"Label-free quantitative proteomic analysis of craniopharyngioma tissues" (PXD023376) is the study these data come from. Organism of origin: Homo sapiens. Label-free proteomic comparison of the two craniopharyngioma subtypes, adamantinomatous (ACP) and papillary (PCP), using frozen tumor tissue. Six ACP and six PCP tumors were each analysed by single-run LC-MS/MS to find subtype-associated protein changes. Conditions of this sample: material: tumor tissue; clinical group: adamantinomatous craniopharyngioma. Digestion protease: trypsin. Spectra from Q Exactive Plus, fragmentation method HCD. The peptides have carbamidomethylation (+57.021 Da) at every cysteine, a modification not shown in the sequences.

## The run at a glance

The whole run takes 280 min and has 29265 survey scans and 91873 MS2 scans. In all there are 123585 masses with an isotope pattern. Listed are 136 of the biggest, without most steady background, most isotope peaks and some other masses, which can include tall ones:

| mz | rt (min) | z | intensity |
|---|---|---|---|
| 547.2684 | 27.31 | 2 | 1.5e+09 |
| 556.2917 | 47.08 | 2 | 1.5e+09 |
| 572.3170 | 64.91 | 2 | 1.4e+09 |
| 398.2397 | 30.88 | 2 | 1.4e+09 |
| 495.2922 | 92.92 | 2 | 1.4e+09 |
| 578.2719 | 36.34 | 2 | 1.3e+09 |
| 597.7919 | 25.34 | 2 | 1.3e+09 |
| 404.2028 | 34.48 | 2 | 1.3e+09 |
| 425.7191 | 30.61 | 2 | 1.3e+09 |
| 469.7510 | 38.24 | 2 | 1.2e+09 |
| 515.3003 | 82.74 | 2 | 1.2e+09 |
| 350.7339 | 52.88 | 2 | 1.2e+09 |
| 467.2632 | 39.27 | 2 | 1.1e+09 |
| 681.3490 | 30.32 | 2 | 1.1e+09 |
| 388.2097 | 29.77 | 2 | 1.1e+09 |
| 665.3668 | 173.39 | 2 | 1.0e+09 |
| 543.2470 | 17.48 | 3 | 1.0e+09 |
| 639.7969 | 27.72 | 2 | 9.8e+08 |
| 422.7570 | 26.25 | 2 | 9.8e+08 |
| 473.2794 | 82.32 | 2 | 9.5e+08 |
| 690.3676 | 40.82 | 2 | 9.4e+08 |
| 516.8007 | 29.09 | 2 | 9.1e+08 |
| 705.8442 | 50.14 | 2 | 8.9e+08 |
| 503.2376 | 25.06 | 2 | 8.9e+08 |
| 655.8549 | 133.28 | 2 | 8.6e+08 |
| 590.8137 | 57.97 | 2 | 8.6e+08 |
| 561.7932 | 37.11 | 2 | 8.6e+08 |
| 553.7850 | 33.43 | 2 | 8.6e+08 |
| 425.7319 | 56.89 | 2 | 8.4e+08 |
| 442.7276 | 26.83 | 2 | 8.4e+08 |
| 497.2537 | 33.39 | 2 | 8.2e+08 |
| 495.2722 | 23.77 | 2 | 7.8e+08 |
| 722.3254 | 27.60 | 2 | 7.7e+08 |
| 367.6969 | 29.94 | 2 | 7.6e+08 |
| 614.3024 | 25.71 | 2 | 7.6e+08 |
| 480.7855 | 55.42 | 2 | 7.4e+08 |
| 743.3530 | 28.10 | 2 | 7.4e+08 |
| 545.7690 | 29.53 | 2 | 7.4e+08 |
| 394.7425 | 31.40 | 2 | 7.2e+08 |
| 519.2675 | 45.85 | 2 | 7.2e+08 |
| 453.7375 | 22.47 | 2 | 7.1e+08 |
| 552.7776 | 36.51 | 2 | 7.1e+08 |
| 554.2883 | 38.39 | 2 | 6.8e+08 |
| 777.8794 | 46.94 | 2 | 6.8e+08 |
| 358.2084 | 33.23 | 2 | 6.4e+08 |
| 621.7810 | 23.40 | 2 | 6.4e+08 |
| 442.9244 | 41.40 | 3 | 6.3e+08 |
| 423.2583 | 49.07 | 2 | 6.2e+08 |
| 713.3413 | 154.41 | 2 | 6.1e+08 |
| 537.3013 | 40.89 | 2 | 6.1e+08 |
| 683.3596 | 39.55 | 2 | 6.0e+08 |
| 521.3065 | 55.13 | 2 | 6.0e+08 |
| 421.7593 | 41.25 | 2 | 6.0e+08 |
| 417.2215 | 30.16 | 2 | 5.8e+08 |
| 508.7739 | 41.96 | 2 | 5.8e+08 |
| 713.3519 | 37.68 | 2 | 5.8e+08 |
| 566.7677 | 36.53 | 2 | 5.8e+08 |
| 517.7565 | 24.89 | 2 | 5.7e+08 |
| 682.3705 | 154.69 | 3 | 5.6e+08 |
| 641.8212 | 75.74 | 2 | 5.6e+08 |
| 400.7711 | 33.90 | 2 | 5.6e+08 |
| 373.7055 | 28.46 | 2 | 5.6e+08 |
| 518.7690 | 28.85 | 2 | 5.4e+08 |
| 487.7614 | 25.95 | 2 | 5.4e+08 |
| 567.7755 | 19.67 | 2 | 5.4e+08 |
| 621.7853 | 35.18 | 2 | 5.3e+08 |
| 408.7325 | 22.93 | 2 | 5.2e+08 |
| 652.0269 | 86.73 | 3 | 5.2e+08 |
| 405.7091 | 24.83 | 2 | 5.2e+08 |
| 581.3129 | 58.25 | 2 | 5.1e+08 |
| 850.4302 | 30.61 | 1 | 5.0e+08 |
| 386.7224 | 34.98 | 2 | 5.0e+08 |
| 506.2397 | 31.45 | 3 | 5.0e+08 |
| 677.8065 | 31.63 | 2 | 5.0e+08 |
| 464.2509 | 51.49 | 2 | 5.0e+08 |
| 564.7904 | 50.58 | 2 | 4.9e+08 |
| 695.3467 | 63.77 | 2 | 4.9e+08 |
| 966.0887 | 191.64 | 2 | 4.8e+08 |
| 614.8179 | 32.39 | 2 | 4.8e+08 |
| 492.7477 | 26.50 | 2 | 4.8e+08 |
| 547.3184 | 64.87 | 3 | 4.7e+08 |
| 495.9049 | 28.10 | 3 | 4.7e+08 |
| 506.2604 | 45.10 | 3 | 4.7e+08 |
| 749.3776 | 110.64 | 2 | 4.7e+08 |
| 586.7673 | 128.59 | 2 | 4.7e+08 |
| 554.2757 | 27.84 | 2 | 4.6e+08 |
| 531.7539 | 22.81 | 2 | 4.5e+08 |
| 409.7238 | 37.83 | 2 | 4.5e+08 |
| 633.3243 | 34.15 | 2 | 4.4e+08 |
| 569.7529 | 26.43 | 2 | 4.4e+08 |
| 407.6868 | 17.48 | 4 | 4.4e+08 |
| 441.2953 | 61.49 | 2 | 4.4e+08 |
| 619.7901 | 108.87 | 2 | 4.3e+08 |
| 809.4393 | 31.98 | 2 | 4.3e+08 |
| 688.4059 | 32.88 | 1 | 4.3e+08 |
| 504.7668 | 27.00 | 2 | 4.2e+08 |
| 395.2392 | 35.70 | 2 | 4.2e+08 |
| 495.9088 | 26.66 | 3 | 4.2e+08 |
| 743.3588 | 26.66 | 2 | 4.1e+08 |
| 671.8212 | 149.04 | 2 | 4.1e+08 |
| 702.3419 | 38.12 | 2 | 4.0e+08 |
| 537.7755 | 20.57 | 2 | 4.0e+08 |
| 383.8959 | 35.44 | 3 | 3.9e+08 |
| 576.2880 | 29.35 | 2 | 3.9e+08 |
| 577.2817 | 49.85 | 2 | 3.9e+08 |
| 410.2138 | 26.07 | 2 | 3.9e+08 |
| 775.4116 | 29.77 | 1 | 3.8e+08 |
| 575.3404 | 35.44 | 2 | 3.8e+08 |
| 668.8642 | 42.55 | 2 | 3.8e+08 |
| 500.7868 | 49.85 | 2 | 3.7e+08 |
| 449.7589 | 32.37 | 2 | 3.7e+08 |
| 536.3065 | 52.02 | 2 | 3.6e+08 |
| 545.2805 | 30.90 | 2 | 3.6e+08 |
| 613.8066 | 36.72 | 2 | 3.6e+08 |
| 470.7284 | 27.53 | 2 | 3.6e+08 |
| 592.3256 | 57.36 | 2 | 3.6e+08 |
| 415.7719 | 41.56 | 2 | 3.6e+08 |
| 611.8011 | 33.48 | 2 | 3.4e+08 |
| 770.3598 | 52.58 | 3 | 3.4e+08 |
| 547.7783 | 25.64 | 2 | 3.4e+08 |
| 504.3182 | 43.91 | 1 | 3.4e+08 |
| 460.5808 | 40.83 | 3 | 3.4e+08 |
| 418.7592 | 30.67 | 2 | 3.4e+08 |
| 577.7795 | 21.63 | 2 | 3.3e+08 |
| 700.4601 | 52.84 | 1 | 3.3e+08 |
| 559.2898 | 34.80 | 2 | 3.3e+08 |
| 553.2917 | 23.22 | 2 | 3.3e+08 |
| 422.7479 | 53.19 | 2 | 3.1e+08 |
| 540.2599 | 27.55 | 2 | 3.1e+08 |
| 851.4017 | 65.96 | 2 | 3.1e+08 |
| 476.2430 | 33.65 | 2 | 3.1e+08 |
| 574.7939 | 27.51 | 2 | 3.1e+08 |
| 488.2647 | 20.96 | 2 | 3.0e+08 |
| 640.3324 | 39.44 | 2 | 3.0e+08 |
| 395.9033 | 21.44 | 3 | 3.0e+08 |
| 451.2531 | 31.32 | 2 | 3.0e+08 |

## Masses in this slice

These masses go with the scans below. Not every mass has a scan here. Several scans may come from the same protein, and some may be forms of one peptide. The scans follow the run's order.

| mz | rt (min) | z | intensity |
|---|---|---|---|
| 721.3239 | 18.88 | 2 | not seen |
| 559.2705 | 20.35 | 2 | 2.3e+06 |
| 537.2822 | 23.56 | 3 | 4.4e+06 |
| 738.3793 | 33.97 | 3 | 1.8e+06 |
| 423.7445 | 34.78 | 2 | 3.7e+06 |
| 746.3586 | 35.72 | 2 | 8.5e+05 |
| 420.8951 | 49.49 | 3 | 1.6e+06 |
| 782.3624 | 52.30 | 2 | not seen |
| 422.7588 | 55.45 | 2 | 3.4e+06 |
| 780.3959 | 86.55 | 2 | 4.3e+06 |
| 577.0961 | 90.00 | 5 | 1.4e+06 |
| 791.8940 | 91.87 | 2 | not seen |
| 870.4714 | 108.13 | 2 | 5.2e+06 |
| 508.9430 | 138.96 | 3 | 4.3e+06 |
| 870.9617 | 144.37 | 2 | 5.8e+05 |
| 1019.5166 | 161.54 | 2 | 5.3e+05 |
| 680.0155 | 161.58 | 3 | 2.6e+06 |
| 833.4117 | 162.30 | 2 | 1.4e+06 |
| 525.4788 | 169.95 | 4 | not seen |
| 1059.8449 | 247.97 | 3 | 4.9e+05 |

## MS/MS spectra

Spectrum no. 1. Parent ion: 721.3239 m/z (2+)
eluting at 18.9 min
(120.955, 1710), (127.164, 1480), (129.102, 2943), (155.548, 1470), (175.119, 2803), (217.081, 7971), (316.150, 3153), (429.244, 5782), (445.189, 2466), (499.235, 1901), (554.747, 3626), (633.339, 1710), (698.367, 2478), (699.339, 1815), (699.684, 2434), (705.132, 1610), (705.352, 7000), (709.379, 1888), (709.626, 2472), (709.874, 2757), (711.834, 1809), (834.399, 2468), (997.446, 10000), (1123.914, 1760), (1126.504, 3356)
Matched peaks: 175.12 = y1, 705.35 = y6, 834.40 = y7, 997.45 = y8, 499.24 = y8^2, 1126.50 = y9, 217.08 = b2, 316.15 = b3, 445.19 = b4, 554.75 = y9-H2O^2
Best match: TDVEYESDEKAR
Confidence: confident
Competing matches: none found
Protein: Alkaline phosphatase, tissue-nonspecific isozyme (ALPL, P05186)

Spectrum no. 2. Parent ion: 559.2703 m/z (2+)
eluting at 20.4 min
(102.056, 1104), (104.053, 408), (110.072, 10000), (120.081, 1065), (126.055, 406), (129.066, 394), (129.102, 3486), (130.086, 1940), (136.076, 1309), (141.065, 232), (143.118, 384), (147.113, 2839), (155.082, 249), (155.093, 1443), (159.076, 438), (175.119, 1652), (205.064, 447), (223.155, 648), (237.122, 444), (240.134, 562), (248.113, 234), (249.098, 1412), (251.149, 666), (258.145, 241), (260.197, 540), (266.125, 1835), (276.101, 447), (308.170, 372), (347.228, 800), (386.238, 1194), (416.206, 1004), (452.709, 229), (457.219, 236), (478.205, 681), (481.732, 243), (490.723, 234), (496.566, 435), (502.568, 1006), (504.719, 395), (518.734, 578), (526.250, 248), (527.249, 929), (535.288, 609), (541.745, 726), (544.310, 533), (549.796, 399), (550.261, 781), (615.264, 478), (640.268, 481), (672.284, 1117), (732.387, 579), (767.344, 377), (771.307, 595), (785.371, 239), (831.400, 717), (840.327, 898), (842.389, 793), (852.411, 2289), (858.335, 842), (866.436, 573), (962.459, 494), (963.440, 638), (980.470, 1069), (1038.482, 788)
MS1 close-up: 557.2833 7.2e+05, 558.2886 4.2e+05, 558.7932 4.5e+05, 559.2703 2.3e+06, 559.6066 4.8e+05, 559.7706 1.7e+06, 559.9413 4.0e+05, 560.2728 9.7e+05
Matched peaks: 147.11 = y1, 260.20 = y2, 347.23 = y3, 535.29 = y5, 852.41 = y8, 980.47 = y9, 266.13 = b2, 640.27 = b6, 771.31 = b7, 858.34 = b8, 129.10 = y1-H2O, 130.09 = y1-NH3, 962.46 = y9-H2O, 963.44 = y9-NH3, 481.73 = y9-H2O^2, 248.11 = b2-H2O, 249.10 = b2-NH3, 840.33 = b8-H2O, 550.26 = precursor-H2O^2, 102.06 = imm. E, 104.05 = imm. M, 110.07 = imm. H
Best match: HQSTEGMSIK
Confidence: confident
Competing matches: none found
Protein: Solute carrier family 66 member 2 (SLC66A2, Q8N2U9)
Likely co-fragmented peptide: M[Oxidation]GAGLGHGMDR/2 at m/z 559.25, with 175.12 = y1, 205.06 = b2, 276.10 = b3, 478.21 = y4, 615.26 = y5, 672.28 = y6, 785.37 = y7, 842.39 = y8

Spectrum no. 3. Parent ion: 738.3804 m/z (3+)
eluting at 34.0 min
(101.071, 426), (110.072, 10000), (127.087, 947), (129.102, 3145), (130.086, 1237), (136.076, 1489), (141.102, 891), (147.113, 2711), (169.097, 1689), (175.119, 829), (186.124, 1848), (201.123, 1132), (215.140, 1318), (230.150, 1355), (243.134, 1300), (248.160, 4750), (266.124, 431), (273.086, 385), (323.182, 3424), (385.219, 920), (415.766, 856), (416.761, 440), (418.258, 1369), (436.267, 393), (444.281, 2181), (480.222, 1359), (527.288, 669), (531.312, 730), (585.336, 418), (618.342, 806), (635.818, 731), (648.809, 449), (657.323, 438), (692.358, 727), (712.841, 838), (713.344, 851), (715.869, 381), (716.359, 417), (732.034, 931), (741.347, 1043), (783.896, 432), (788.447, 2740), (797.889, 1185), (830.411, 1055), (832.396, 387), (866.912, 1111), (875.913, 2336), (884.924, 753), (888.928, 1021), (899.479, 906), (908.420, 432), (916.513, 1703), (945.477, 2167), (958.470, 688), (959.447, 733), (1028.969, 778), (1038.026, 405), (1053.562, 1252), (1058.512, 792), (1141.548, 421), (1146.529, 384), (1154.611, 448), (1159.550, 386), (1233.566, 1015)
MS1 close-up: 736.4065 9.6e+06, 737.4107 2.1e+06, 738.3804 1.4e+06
Matched peaks: no assignments
Best match: no confident match

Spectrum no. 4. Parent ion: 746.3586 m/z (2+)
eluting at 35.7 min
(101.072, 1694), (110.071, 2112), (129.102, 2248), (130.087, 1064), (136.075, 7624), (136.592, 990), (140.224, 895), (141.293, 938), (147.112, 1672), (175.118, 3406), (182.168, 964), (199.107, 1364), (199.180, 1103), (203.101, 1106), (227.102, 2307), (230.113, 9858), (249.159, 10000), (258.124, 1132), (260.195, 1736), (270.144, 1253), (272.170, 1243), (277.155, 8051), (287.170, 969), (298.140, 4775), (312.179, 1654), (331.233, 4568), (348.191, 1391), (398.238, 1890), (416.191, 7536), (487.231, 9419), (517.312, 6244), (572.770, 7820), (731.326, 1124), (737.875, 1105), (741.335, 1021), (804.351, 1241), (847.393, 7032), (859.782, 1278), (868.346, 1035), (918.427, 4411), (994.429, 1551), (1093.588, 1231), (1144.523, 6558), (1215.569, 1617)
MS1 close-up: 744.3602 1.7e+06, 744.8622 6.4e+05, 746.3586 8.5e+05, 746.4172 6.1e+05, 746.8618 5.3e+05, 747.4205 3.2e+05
Matched peaks: 147.11 = y1, 847.39 = y7, 918.43 = y8, 1144.52 = y10, 572.77 = y10^2, 1215.57 = y11, 277.16 = b2, 348.19 = b3, 129.10 = y1-H2O, 130.09 = y1-NH3, 249.16 = a2, 199.11 = PE-CO internal, 227.10 = PE internal, 298.14 = APE internal, 110.07 = imm. H, 136.08 = imm. Y
Best match: IYAPEAPYTSHDK
Confidence: probable
Competing matches: none found
Protein: Sister chromatid cohesion protein PDS5 homolog A (PDS5A, Q29RF7)

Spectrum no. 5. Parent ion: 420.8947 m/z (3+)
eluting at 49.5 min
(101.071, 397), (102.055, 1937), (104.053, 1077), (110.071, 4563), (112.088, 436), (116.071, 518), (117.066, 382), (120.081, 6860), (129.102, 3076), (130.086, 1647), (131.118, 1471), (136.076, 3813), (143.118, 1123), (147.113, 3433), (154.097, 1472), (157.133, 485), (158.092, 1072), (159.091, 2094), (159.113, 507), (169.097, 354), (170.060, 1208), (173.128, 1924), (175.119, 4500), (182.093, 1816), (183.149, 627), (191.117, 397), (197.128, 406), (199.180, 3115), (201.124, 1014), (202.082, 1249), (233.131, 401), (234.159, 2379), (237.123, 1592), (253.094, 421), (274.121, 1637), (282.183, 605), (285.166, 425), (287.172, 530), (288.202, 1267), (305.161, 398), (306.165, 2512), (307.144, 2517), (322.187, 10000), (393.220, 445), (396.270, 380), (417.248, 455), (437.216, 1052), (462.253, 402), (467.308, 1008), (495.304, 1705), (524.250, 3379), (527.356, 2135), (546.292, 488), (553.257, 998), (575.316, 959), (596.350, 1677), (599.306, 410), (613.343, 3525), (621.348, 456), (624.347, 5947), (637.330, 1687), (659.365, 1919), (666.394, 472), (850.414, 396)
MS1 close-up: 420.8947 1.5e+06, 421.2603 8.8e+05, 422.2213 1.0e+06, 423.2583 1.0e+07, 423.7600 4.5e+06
Matched peaks: 175.12 = y1, 322.19 = y2, 437.22 = y3, 524.25 = y4, 637.33 = y5, 285.17 = b3, 495.30 = b5, 624.35 = b6, 158.09 = y1-NH3, 305.16 = y2-NH3, 101.07 = a2, 467.31 = a5, 596.35 = a6, 102.06 = imm. E, 112.09 = imm. R-NH3, 120.08 = imm. F
Best match: AGRPLELSDFR
Confidence: confident
Competing matches: none found
Protein: Lamina-associated polypeptide 2, isoforms beta/gamma (TMPO, P42167)

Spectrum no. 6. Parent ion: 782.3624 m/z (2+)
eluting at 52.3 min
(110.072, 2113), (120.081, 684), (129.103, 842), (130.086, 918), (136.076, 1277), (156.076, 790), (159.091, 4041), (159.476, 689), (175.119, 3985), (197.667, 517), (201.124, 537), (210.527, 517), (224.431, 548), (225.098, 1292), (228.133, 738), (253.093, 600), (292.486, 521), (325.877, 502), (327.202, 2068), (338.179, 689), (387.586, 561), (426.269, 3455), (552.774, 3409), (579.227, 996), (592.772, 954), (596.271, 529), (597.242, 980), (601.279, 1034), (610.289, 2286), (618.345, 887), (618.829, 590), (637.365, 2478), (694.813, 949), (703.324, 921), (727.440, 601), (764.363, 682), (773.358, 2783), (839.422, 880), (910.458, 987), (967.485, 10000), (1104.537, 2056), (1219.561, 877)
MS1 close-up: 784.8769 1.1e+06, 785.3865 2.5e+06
Matched peaks: 175.12 = y1, 338.18 = y2, 637.37 = y5, 839.42 = y7, 910.46 = y8, 967.49 = y9, 1104.54 = y10, 552.77 = y10^2, 1219.56 = y11, 610.29 = y11^2, 703.32 = y12^2, 597.24 = b5, 601.28 = y11-H2O^2, 694.81 = y12-NH3^2, 579.23 = b5-H2O, 773.36 = precursor-H2O^2, 201.12 = SL internal, 225.10 = DH-CO internal, 253.09 = DH internal, 110.07 = imm. H, 136.08 = imm. Y, 159.09 = imm. W
Best match: GTWDHGASDVSLYR
Confidence: confident
Competing matches: none found
Protein: Collagen alpha-1(XII) chain (COL12A1, Q99715)

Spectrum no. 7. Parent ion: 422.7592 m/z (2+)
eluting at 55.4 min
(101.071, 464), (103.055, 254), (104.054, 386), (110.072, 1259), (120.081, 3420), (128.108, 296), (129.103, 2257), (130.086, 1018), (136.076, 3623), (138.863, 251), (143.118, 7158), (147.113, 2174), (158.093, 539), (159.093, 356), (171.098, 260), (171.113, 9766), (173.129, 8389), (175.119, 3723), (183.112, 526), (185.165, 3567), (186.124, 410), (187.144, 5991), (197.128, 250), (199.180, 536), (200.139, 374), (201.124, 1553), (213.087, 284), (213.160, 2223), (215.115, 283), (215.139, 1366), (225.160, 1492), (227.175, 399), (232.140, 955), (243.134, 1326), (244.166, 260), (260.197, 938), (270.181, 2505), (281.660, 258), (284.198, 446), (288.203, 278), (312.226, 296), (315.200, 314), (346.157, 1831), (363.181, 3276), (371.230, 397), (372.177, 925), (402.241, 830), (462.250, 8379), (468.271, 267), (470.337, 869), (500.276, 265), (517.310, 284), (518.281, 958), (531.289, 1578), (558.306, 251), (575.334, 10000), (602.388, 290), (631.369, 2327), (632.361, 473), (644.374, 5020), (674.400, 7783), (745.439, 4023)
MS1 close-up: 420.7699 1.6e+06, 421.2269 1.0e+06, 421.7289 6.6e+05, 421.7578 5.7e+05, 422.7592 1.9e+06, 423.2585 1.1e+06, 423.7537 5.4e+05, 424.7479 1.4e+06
Matched peaks: 175.12 = y1, 232.14 = y2, 363.18 = y3, 462.25 = y4, 575.33 = y5, 674.40 = y6, 745.44 = y7, 171.11 = b2, 270.18 = b3, 158.09 = y1-NH3, 215.12 = y2-NH3, 346.16 = y3-NH3, 558.31 = y5-NH3, 143.12 = a2, 185.17 = VL-CO internal, 213.16 = VL internal, 284.20 = AVL internal, 312.23 = VLV internal, 104.05 = imm. M
Best match: VAVLVMGR
Confidence: confident
Competing matches: none found
Protein: GDH/6PGL endoplasmic bifunctional protein (H6PD, O95479)

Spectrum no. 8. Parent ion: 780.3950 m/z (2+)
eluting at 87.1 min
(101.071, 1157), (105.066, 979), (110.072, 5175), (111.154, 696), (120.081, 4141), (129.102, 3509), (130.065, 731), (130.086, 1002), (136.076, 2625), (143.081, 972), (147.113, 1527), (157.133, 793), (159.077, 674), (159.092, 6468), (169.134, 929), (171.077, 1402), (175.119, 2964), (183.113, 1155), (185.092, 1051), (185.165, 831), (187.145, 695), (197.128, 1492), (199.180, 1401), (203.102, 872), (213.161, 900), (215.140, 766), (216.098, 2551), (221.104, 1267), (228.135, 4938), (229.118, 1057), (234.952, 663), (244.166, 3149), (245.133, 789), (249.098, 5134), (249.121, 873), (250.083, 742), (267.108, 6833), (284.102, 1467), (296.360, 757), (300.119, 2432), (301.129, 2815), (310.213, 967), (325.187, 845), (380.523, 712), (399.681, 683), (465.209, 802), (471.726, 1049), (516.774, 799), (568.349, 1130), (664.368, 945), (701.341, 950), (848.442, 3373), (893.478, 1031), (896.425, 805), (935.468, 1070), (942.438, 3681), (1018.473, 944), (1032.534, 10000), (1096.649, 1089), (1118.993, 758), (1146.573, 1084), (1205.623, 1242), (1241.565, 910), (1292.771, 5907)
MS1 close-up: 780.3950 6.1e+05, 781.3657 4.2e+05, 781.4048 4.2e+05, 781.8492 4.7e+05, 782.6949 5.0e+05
Matched peaks: 147.11 = y1, 664.37 = y6, 848.44 = y8, 935.47 = y9, 1032.53 = y10, 516.77 = y10^2, 1146.57 = y11, 228.14 = b2, 896.43 = b8, 129.10 = y1-H2O, 130.09 = y1-NH3, 136.08 = imm. Y, 159.09 = imm. W
Best match: LNWNPSPSPVTGYK
Confidence: confident
Competing matches: none found
Protein: Collagen alpha-1(XII) chain (COL12A1, Q99715)

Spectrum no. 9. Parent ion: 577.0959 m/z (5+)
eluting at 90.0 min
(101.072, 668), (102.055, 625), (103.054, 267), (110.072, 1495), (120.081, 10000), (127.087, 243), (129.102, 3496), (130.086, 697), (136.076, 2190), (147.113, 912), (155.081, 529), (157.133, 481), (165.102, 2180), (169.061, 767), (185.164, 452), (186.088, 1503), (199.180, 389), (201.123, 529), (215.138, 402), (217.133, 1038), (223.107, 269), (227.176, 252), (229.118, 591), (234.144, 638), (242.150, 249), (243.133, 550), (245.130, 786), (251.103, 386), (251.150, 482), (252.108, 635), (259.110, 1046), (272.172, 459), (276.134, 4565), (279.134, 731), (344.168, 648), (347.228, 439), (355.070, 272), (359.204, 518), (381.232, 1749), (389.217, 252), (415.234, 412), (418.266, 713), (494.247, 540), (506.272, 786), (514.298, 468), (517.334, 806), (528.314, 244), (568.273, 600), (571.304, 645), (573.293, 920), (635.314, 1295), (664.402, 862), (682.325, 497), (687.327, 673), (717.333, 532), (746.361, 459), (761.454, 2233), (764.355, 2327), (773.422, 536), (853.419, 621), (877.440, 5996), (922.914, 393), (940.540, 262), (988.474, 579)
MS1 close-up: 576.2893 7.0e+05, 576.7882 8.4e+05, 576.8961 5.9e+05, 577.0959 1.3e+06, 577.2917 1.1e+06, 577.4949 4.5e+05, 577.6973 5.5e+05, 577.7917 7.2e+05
Matched peaks: 147.11 = y1, 234.14 = y2, 347.23 = y3, 418.27 = y4, 517.33 = y5, 664.40 = y6, 761.45 = y7, 381.23 = y7^2, 186.09 = b2, 573.29 = b5, 687.33 = b6, 344.17 = b6^2, 922.91 = b16^2, 129.10 = y1-H2O, 130.09 = y1-NH3, 201.12 = y4-NH3^2, 169.06 = b2-NH3, 415.23 = PFVA internal, 528.31 = PFVAL internal, 101.07 = imm. Q, 102.06 = imm. E, 110.07 = imm. H, 120.08 = imm. F
Best match: GQLHHNPGEETRLEMDKFPFVALSK as its M+1 isotope
Confidence: probable
Competing matches: none found
Protein: Alkaline phosphatase, tissue-nonspecific isozyme (ALPL, P05186)

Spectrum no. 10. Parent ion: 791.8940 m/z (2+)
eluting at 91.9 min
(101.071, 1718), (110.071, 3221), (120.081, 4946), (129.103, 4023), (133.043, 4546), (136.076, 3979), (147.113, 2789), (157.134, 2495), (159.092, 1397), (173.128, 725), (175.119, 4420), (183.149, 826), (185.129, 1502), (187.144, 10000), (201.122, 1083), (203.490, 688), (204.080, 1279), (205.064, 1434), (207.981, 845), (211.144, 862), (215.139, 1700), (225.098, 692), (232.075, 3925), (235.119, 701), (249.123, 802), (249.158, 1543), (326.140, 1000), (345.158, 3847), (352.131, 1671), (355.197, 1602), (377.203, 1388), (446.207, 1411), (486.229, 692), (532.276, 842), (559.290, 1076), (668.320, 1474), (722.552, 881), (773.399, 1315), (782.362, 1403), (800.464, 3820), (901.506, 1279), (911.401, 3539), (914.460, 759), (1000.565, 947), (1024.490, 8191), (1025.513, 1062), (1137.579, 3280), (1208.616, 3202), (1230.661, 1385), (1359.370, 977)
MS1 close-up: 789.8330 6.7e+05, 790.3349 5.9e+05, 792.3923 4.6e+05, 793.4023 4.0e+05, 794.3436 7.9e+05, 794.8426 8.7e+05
Matched peaks: 147.11 = y1, 377.20 = y3, 668.32 = y5, 782.36 = y6, 911.40 = y7, 1024.49 = y8, 1137.58 = y9, 1208.62 = y10, 215.14 = b2, 446.21 = b4, 559.29 = b5, 129.10 = y1-H2O, 187.14 = a2, 345.16 = ICA internal, 101.07 = imm. Q, 133.04 = imm. C(cam), 136.08 = imm. Y
Best match: TICAILENYQTEK
Confidence: confident
Competing matches: none found
Protein: Serine--tRNA ligase, cytoplasmic (SARS1, P49591)

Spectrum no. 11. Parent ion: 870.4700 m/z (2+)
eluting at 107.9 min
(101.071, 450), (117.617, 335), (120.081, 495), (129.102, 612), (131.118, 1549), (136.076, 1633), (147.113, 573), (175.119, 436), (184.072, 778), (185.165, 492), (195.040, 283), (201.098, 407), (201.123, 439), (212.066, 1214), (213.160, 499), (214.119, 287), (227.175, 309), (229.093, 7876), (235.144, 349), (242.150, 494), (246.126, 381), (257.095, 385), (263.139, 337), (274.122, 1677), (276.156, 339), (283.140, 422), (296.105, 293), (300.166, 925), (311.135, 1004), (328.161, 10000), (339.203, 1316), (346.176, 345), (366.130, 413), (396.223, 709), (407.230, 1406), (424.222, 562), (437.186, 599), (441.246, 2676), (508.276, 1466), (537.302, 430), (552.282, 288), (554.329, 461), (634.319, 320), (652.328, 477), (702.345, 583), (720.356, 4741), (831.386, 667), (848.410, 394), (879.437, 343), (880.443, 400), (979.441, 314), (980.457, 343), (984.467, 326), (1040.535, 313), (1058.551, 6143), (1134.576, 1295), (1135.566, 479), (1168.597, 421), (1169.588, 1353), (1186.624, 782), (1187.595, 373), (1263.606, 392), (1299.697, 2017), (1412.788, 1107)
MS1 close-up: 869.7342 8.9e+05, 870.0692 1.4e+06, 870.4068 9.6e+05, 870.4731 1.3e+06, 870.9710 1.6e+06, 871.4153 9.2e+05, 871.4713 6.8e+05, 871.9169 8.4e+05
Matched peaks: 147.11 = y1, 407.23 = y3, 508.28 = y4, 720.36 = y6, 848.41 = y7, 1058.55 = y9, 1299.70 = y11, 1412.79 = y12, 229.09 = b2, 328.16 = b3, 441.25 = b4, 554.33 = b5, 129.10 = y1-H2O, 702.35 = y6-H2O, 831.39 = y7-NH3, 1040.54 = y9-H2O, 1168.60 = y10-H2O, 1169.59 = y10-NH3, 212.07 = b2-NH3, 311.14 = b3-NH3, 424.22 = b4-NH3, 537.30 = b5-NH3, 201.10 = a2, 300.17 = a3, 185.17 = VI-CO internal, 213.16 = VI internal, 214.12 = NV internal, 227.18 = IL internal, 242.15 = LQ internal, 339.20 = LQP internal, 652.33 = PLQPDT internal, 101.07 = imm. Q, 136.08 = imm. Y
Best match: NNVILQPLQPDTPYK
Confidence: confident
Competing matches: none found
Protein: Collagen alpha-1(XII) chain (COL12A1, Q99715)

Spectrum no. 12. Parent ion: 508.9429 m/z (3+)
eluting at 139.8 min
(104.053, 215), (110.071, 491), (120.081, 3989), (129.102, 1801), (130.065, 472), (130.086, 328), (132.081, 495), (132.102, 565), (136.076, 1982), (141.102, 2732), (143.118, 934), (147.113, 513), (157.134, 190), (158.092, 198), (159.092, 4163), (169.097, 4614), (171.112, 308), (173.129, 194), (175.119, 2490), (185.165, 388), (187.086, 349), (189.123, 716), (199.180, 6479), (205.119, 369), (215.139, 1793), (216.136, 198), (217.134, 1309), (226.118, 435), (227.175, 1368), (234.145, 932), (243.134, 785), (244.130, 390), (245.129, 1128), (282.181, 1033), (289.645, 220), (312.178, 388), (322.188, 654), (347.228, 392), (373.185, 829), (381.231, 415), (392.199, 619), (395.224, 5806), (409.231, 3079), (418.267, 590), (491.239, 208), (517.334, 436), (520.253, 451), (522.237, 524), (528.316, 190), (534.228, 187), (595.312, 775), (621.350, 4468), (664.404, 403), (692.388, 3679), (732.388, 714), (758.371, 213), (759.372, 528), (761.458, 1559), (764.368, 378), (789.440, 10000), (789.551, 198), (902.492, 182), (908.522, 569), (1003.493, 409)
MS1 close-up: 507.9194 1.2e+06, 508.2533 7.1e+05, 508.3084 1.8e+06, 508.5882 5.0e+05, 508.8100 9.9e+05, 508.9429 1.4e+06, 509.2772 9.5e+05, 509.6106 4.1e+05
Matched peaks: 147.11 = y1, 234.15 = y2, 347.23 = y3, 418.27 = y4, 517.33 = y5, 664.40 = y6, 761.46 = y7, 381.23 = y7^2, 908.52 = y8, 243.13 = b2, 764.37 = b6, 129.10 = y1-H2O, 130.09 = y1-NH3, 216.14 = y2-H2O, 215.14 = a2, 104.05 = imm. M, 120.08 = imm. F
Best match: LEMDKFPFVALSK
Confidence: confident
Competing matches: none found
Protein: Alkaline phosphatase, tissue-nonspecific isozyme (ALPL, P05186)

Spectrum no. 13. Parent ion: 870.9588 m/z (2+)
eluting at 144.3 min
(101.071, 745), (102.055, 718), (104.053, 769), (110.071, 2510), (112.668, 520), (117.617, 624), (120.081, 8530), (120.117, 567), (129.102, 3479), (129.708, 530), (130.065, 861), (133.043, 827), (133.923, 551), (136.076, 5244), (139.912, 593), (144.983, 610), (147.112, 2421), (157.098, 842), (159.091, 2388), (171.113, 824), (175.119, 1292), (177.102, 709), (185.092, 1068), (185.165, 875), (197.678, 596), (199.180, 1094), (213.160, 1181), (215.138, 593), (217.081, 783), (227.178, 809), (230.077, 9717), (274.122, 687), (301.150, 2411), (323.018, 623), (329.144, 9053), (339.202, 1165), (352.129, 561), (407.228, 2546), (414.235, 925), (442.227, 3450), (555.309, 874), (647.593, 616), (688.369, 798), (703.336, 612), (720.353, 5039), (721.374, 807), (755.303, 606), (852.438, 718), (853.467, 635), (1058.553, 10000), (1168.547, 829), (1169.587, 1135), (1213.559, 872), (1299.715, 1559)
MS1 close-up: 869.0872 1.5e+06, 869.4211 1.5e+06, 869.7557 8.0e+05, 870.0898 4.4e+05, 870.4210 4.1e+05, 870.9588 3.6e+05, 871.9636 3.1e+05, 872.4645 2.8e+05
Against scan 11, the neutral mass is about 0.98 Da heavier. The peaks in common include scan 11's y1, y3, y6 and y9. Moved by the same mass: that scan's b2 to 230.08, b3 to 329.14, b4 to 442.23, b5 to 555.31.
Matched peaks: 147.11 = y1, 407.23 = y3, 720.35 = y6, 1058.55 = y9, 230.08 = b2, 329.14 = b3, 442.23 = b4, 555.31 = b5, 129.10 = y1-H2O, 703.34 = y6-NH3, 1169.59 = y10-NH3, 301.15 = a3, 414.24 = a4, 185.17 = VI-CO internal, 213.16 = VI internal, 217.08 = DT internal, 339.20 = LQP internal, 101.07 = imm. Q, 136.08 = imm. Y
Best match: N[Deamidated]NVILQPLQPDTPYK
Confidence: likely
Competing matches: NN[Deamidated]VILQPLQPDTPYK (unlikely)
Protein: Collagen alpha-1(XII) chain (COL12A1, Q99715)

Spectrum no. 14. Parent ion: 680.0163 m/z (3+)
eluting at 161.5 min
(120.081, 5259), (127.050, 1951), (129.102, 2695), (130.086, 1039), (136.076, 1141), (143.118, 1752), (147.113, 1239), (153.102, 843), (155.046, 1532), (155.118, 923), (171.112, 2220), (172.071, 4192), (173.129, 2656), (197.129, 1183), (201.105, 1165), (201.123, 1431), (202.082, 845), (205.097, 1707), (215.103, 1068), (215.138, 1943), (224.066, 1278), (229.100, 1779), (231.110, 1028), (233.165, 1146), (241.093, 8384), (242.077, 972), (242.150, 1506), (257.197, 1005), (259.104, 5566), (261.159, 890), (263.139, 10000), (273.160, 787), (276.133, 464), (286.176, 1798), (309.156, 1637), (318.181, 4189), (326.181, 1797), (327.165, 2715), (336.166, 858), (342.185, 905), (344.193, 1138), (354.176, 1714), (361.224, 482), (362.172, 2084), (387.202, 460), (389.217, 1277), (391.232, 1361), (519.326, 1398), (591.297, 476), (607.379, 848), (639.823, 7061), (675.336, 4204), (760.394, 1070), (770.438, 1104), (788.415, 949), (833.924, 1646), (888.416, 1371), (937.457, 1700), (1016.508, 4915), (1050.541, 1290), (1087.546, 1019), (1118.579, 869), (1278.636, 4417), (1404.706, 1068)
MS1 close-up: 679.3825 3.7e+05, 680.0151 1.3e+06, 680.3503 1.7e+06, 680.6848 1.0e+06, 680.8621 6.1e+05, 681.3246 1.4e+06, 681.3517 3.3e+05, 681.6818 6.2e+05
Matched peaks: 263.14 = y2, 391.23 = y3, 519.33 = y4, 937.46 = y8, 1050.54 = y9, 591.30 = y10^2, 1278.64 = y11, 639.82 = y11^2, 675.34 = y12^2, 833.92 = y15^2, 172.07 = b2, 259.10 = b3, 760.39 = b8, 155.05 = b2-NH3, 241.09 = b3-H2O, 242.08 = b3-NH3, 354.18 = b4-H2O, 231.11 = a3, 143.12 = GL-CO internal, 171.11 = GL internal, 173.13 = SI-CO internal, 201.11 = PM-CO internal, 201.12 = SI internal, 202.08 = NS internal, 205.10 = FG internal, 229.10 = PM internal, 233.17 = IF-CO internal, 242.15 = GLA internal, 257.20 = KK internal, 261.16 = IF internal, 318.18 = IFG internal, 342.19 = PML internal, 389.22 = FGLA internal, 120.08 = imm. F
Best match: GNSIFGLAPMLSDTDKKPF
Confidence: confident
Competing matches: none found
Protein: Alkaline phosphatase, tissue-nonspecific isozyme (ALPL, P05186)

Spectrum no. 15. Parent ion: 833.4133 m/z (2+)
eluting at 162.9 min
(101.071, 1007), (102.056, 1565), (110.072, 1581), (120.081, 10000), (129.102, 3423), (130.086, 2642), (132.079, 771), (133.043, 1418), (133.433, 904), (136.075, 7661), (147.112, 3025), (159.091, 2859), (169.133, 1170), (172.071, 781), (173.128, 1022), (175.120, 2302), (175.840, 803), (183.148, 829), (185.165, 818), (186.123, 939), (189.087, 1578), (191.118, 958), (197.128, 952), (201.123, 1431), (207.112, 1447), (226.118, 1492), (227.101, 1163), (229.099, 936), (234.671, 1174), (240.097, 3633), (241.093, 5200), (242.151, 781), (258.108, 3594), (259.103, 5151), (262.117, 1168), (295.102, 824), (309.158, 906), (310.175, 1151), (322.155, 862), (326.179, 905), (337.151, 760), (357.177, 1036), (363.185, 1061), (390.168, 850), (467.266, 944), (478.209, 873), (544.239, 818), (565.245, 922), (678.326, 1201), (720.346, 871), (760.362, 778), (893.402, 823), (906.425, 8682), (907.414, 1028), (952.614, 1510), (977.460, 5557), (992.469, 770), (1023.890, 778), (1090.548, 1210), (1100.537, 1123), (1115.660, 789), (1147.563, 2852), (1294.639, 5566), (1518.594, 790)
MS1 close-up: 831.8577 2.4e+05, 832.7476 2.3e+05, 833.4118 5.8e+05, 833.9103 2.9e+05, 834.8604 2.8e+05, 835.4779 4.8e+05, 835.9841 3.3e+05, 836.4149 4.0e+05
Against scan 14, the neutral mass is about 372.22 Da lighter. Recurring here: scan 14's b2 and b3. Shifted by that mass: scan 14's y4 to 147.11 (y1 here), y8 to 565.25 (y5 here), y9 to 678.33 (y6 here), y11 to 906.43 (y8 here).
Matched peaks: 147.11 = y1, 363.19 = y3, 478.21 = y4, 565.25 = y5, 678.33 = y6, 906.43 = y8, 977.46 = y9, 1090.55 = y10, 1147.56 = y11, 1294.64 = y12, 172.07 = b2, 259.10 = b3, 129.10 = y1-H2O, 130.09 = y1-NH3, 241.09 = b3-H2O, 173.13 = SI-CO internal, 201.12 = SI internal, 229.10 = PM internal, 242.15 = GLA internal, 544.24 = PMLSD internal, 120.08 = imm. F
Best match: GNSIFGLAPMLSDTDK
Confidence: confident
Competing matches: none found
Protein: Alkaline phosphatase, tissue-nonspecific isozyme (ALPL, P05186)

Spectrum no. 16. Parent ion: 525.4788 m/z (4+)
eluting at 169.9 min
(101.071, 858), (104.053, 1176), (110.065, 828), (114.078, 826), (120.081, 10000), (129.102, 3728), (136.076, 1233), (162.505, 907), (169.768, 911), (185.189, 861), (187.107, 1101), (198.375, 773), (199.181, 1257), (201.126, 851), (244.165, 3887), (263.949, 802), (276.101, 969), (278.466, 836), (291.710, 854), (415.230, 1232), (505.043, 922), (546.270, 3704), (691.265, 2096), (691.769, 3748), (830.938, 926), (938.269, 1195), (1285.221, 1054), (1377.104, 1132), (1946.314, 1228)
Matched peaks: 187.11 = b2, 691.27 = b13^2, 129.10 = y1-H2O, 101.07 = imm. Q, 136.08 = imm. Y, 691.77 = b13^2 M+1
Best match: SVYSDRGDDSPDSSPEEQK as its M+1 isotope
Confidence: unlikely
Competing matches: none found
Protein: Ankyrin-2 (ANK2, Q01484), if the peptide is right

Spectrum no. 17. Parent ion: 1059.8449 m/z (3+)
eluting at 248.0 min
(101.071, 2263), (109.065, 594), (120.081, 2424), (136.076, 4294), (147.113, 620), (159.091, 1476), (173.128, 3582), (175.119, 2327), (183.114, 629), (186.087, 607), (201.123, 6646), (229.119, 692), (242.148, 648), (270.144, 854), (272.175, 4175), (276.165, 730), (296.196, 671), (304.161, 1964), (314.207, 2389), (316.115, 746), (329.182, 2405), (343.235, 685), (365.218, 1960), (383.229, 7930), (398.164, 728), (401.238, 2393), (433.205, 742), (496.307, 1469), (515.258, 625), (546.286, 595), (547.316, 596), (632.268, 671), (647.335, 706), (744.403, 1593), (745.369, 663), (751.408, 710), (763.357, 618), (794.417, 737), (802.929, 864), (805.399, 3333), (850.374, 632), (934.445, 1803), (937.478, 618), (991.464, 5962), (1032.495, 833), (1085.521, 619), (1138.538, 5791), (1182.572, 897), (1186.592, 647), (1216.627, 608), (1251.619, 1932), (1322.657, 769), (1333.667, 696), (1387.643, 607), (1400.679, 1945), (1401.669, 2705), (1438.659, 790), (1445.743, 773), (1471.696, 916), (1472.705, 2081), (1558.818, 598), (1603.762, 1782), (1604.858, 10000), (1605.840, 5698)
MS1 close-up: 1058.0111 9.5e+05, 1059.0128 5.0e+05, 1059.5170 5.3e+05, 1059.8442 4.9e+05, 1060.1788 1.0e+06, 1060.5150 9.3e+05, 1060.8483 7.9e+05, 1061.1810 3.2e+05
Matched peaks: 175.12 = y1, 304.16 = y2, 433.21 = y3, 546.29 = y4, 647.34 = y5, 805.40 = y7, 934.45 = y8, 991.46 = y9, 1138.54 = y10, 1251.62 = y11, 1322.66 = y12, 763.36 = b7, 398.16 = b4-H2O, 632.27 = b6-H2O, 1032.50 = b10-H2O, 1216.63 = b12-H2O, 186.09 = GAG internal, 401.24 = LSVT internal, 101.07 = imm. Q, 120.08 = imm. F, 136.08 = imm. Y
Best match: EGTQYALSVTALYASGAGDALFGEGTTLEER
Confidence: probable
Competing matches: none found
Protein: Collagen alpha-1(XII) chain (COL12A1, Q99715)

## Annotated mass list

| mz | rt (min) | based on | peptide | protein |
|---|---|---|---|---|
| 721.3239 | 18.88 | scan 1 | TDVEYESDEKAR | ALPL |
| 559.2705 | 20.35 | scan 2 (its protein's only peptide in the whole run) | HQSTEGMSIK | SLC66A2 (rests on one peptide) |
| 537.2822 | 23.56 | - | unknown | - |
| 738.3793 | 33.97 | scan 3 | unknown | - |
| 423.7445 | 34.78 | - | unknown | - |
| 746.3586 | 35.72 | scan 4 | IYAPEAPYTSHDK | PDS5A |
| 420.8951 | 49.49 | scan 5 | AGRPLELSDFR | TMPO |
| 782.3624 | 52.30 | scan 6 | GTWDHGASDVSLYR | COL12A1 |
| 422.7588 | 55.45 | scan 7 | VAVLVMGR | H6PD |
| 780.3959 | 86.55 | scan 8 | LNWNPSPSPVTGYK | COL12A1 |
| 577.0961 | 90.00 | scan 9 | GQLHHNPGEETRLEMDKFPFVALSK as its M+1 isotope | ALPL |
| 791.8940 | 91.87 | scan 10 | TICAILENYQTEK | SARS1 |
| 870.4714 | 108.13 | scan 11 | NNVILQPLQPDTPYK | COL12A1 |
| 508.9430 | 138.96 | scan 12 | LEMDKFPFVALSK | ALPL |
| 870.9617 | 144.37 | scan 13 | N[Deamidated]NVILQPLQPDTPYK (site uncertain) | COL12A1 |
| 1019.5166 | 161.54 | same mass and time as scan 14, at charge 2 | GNSIFGLAPMLSDTDKKPF | ALPL |
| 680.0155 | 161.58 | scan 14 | GNSIFGLAPMLSDTDKKPF | ALPL |
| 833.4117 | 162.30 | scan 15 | GNSIFGLAPMLSDTDK | ALPL |
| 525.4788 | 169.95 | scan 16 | SVYSDRGDDSPDSSPEEQK as its M+1 isotope (only a guess) | ANK2, if the peptide is right |
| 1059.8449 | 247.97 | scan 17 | EGTQYALSVTALYASGAGDALFGEGTTLEER | COL12A1 |

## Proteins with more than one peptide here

- Scans 1, 9, 12, 14 and 15: 5 peptides of Alkaline phosphatase, tissue-nonspecific isozyme (ALPL, P05186). These scans cover residues 75-99, 232-243 and 392-410 of its 524 residues.
- Scans 6, 8, 11, 13 and 17: 4 peptides of Collagen alpha-1(XII) chain (COL12A1, Q99715). These scans cover residues 352-365, 875-905, 1673-1686 and 2078-2092 of its 3063 residues.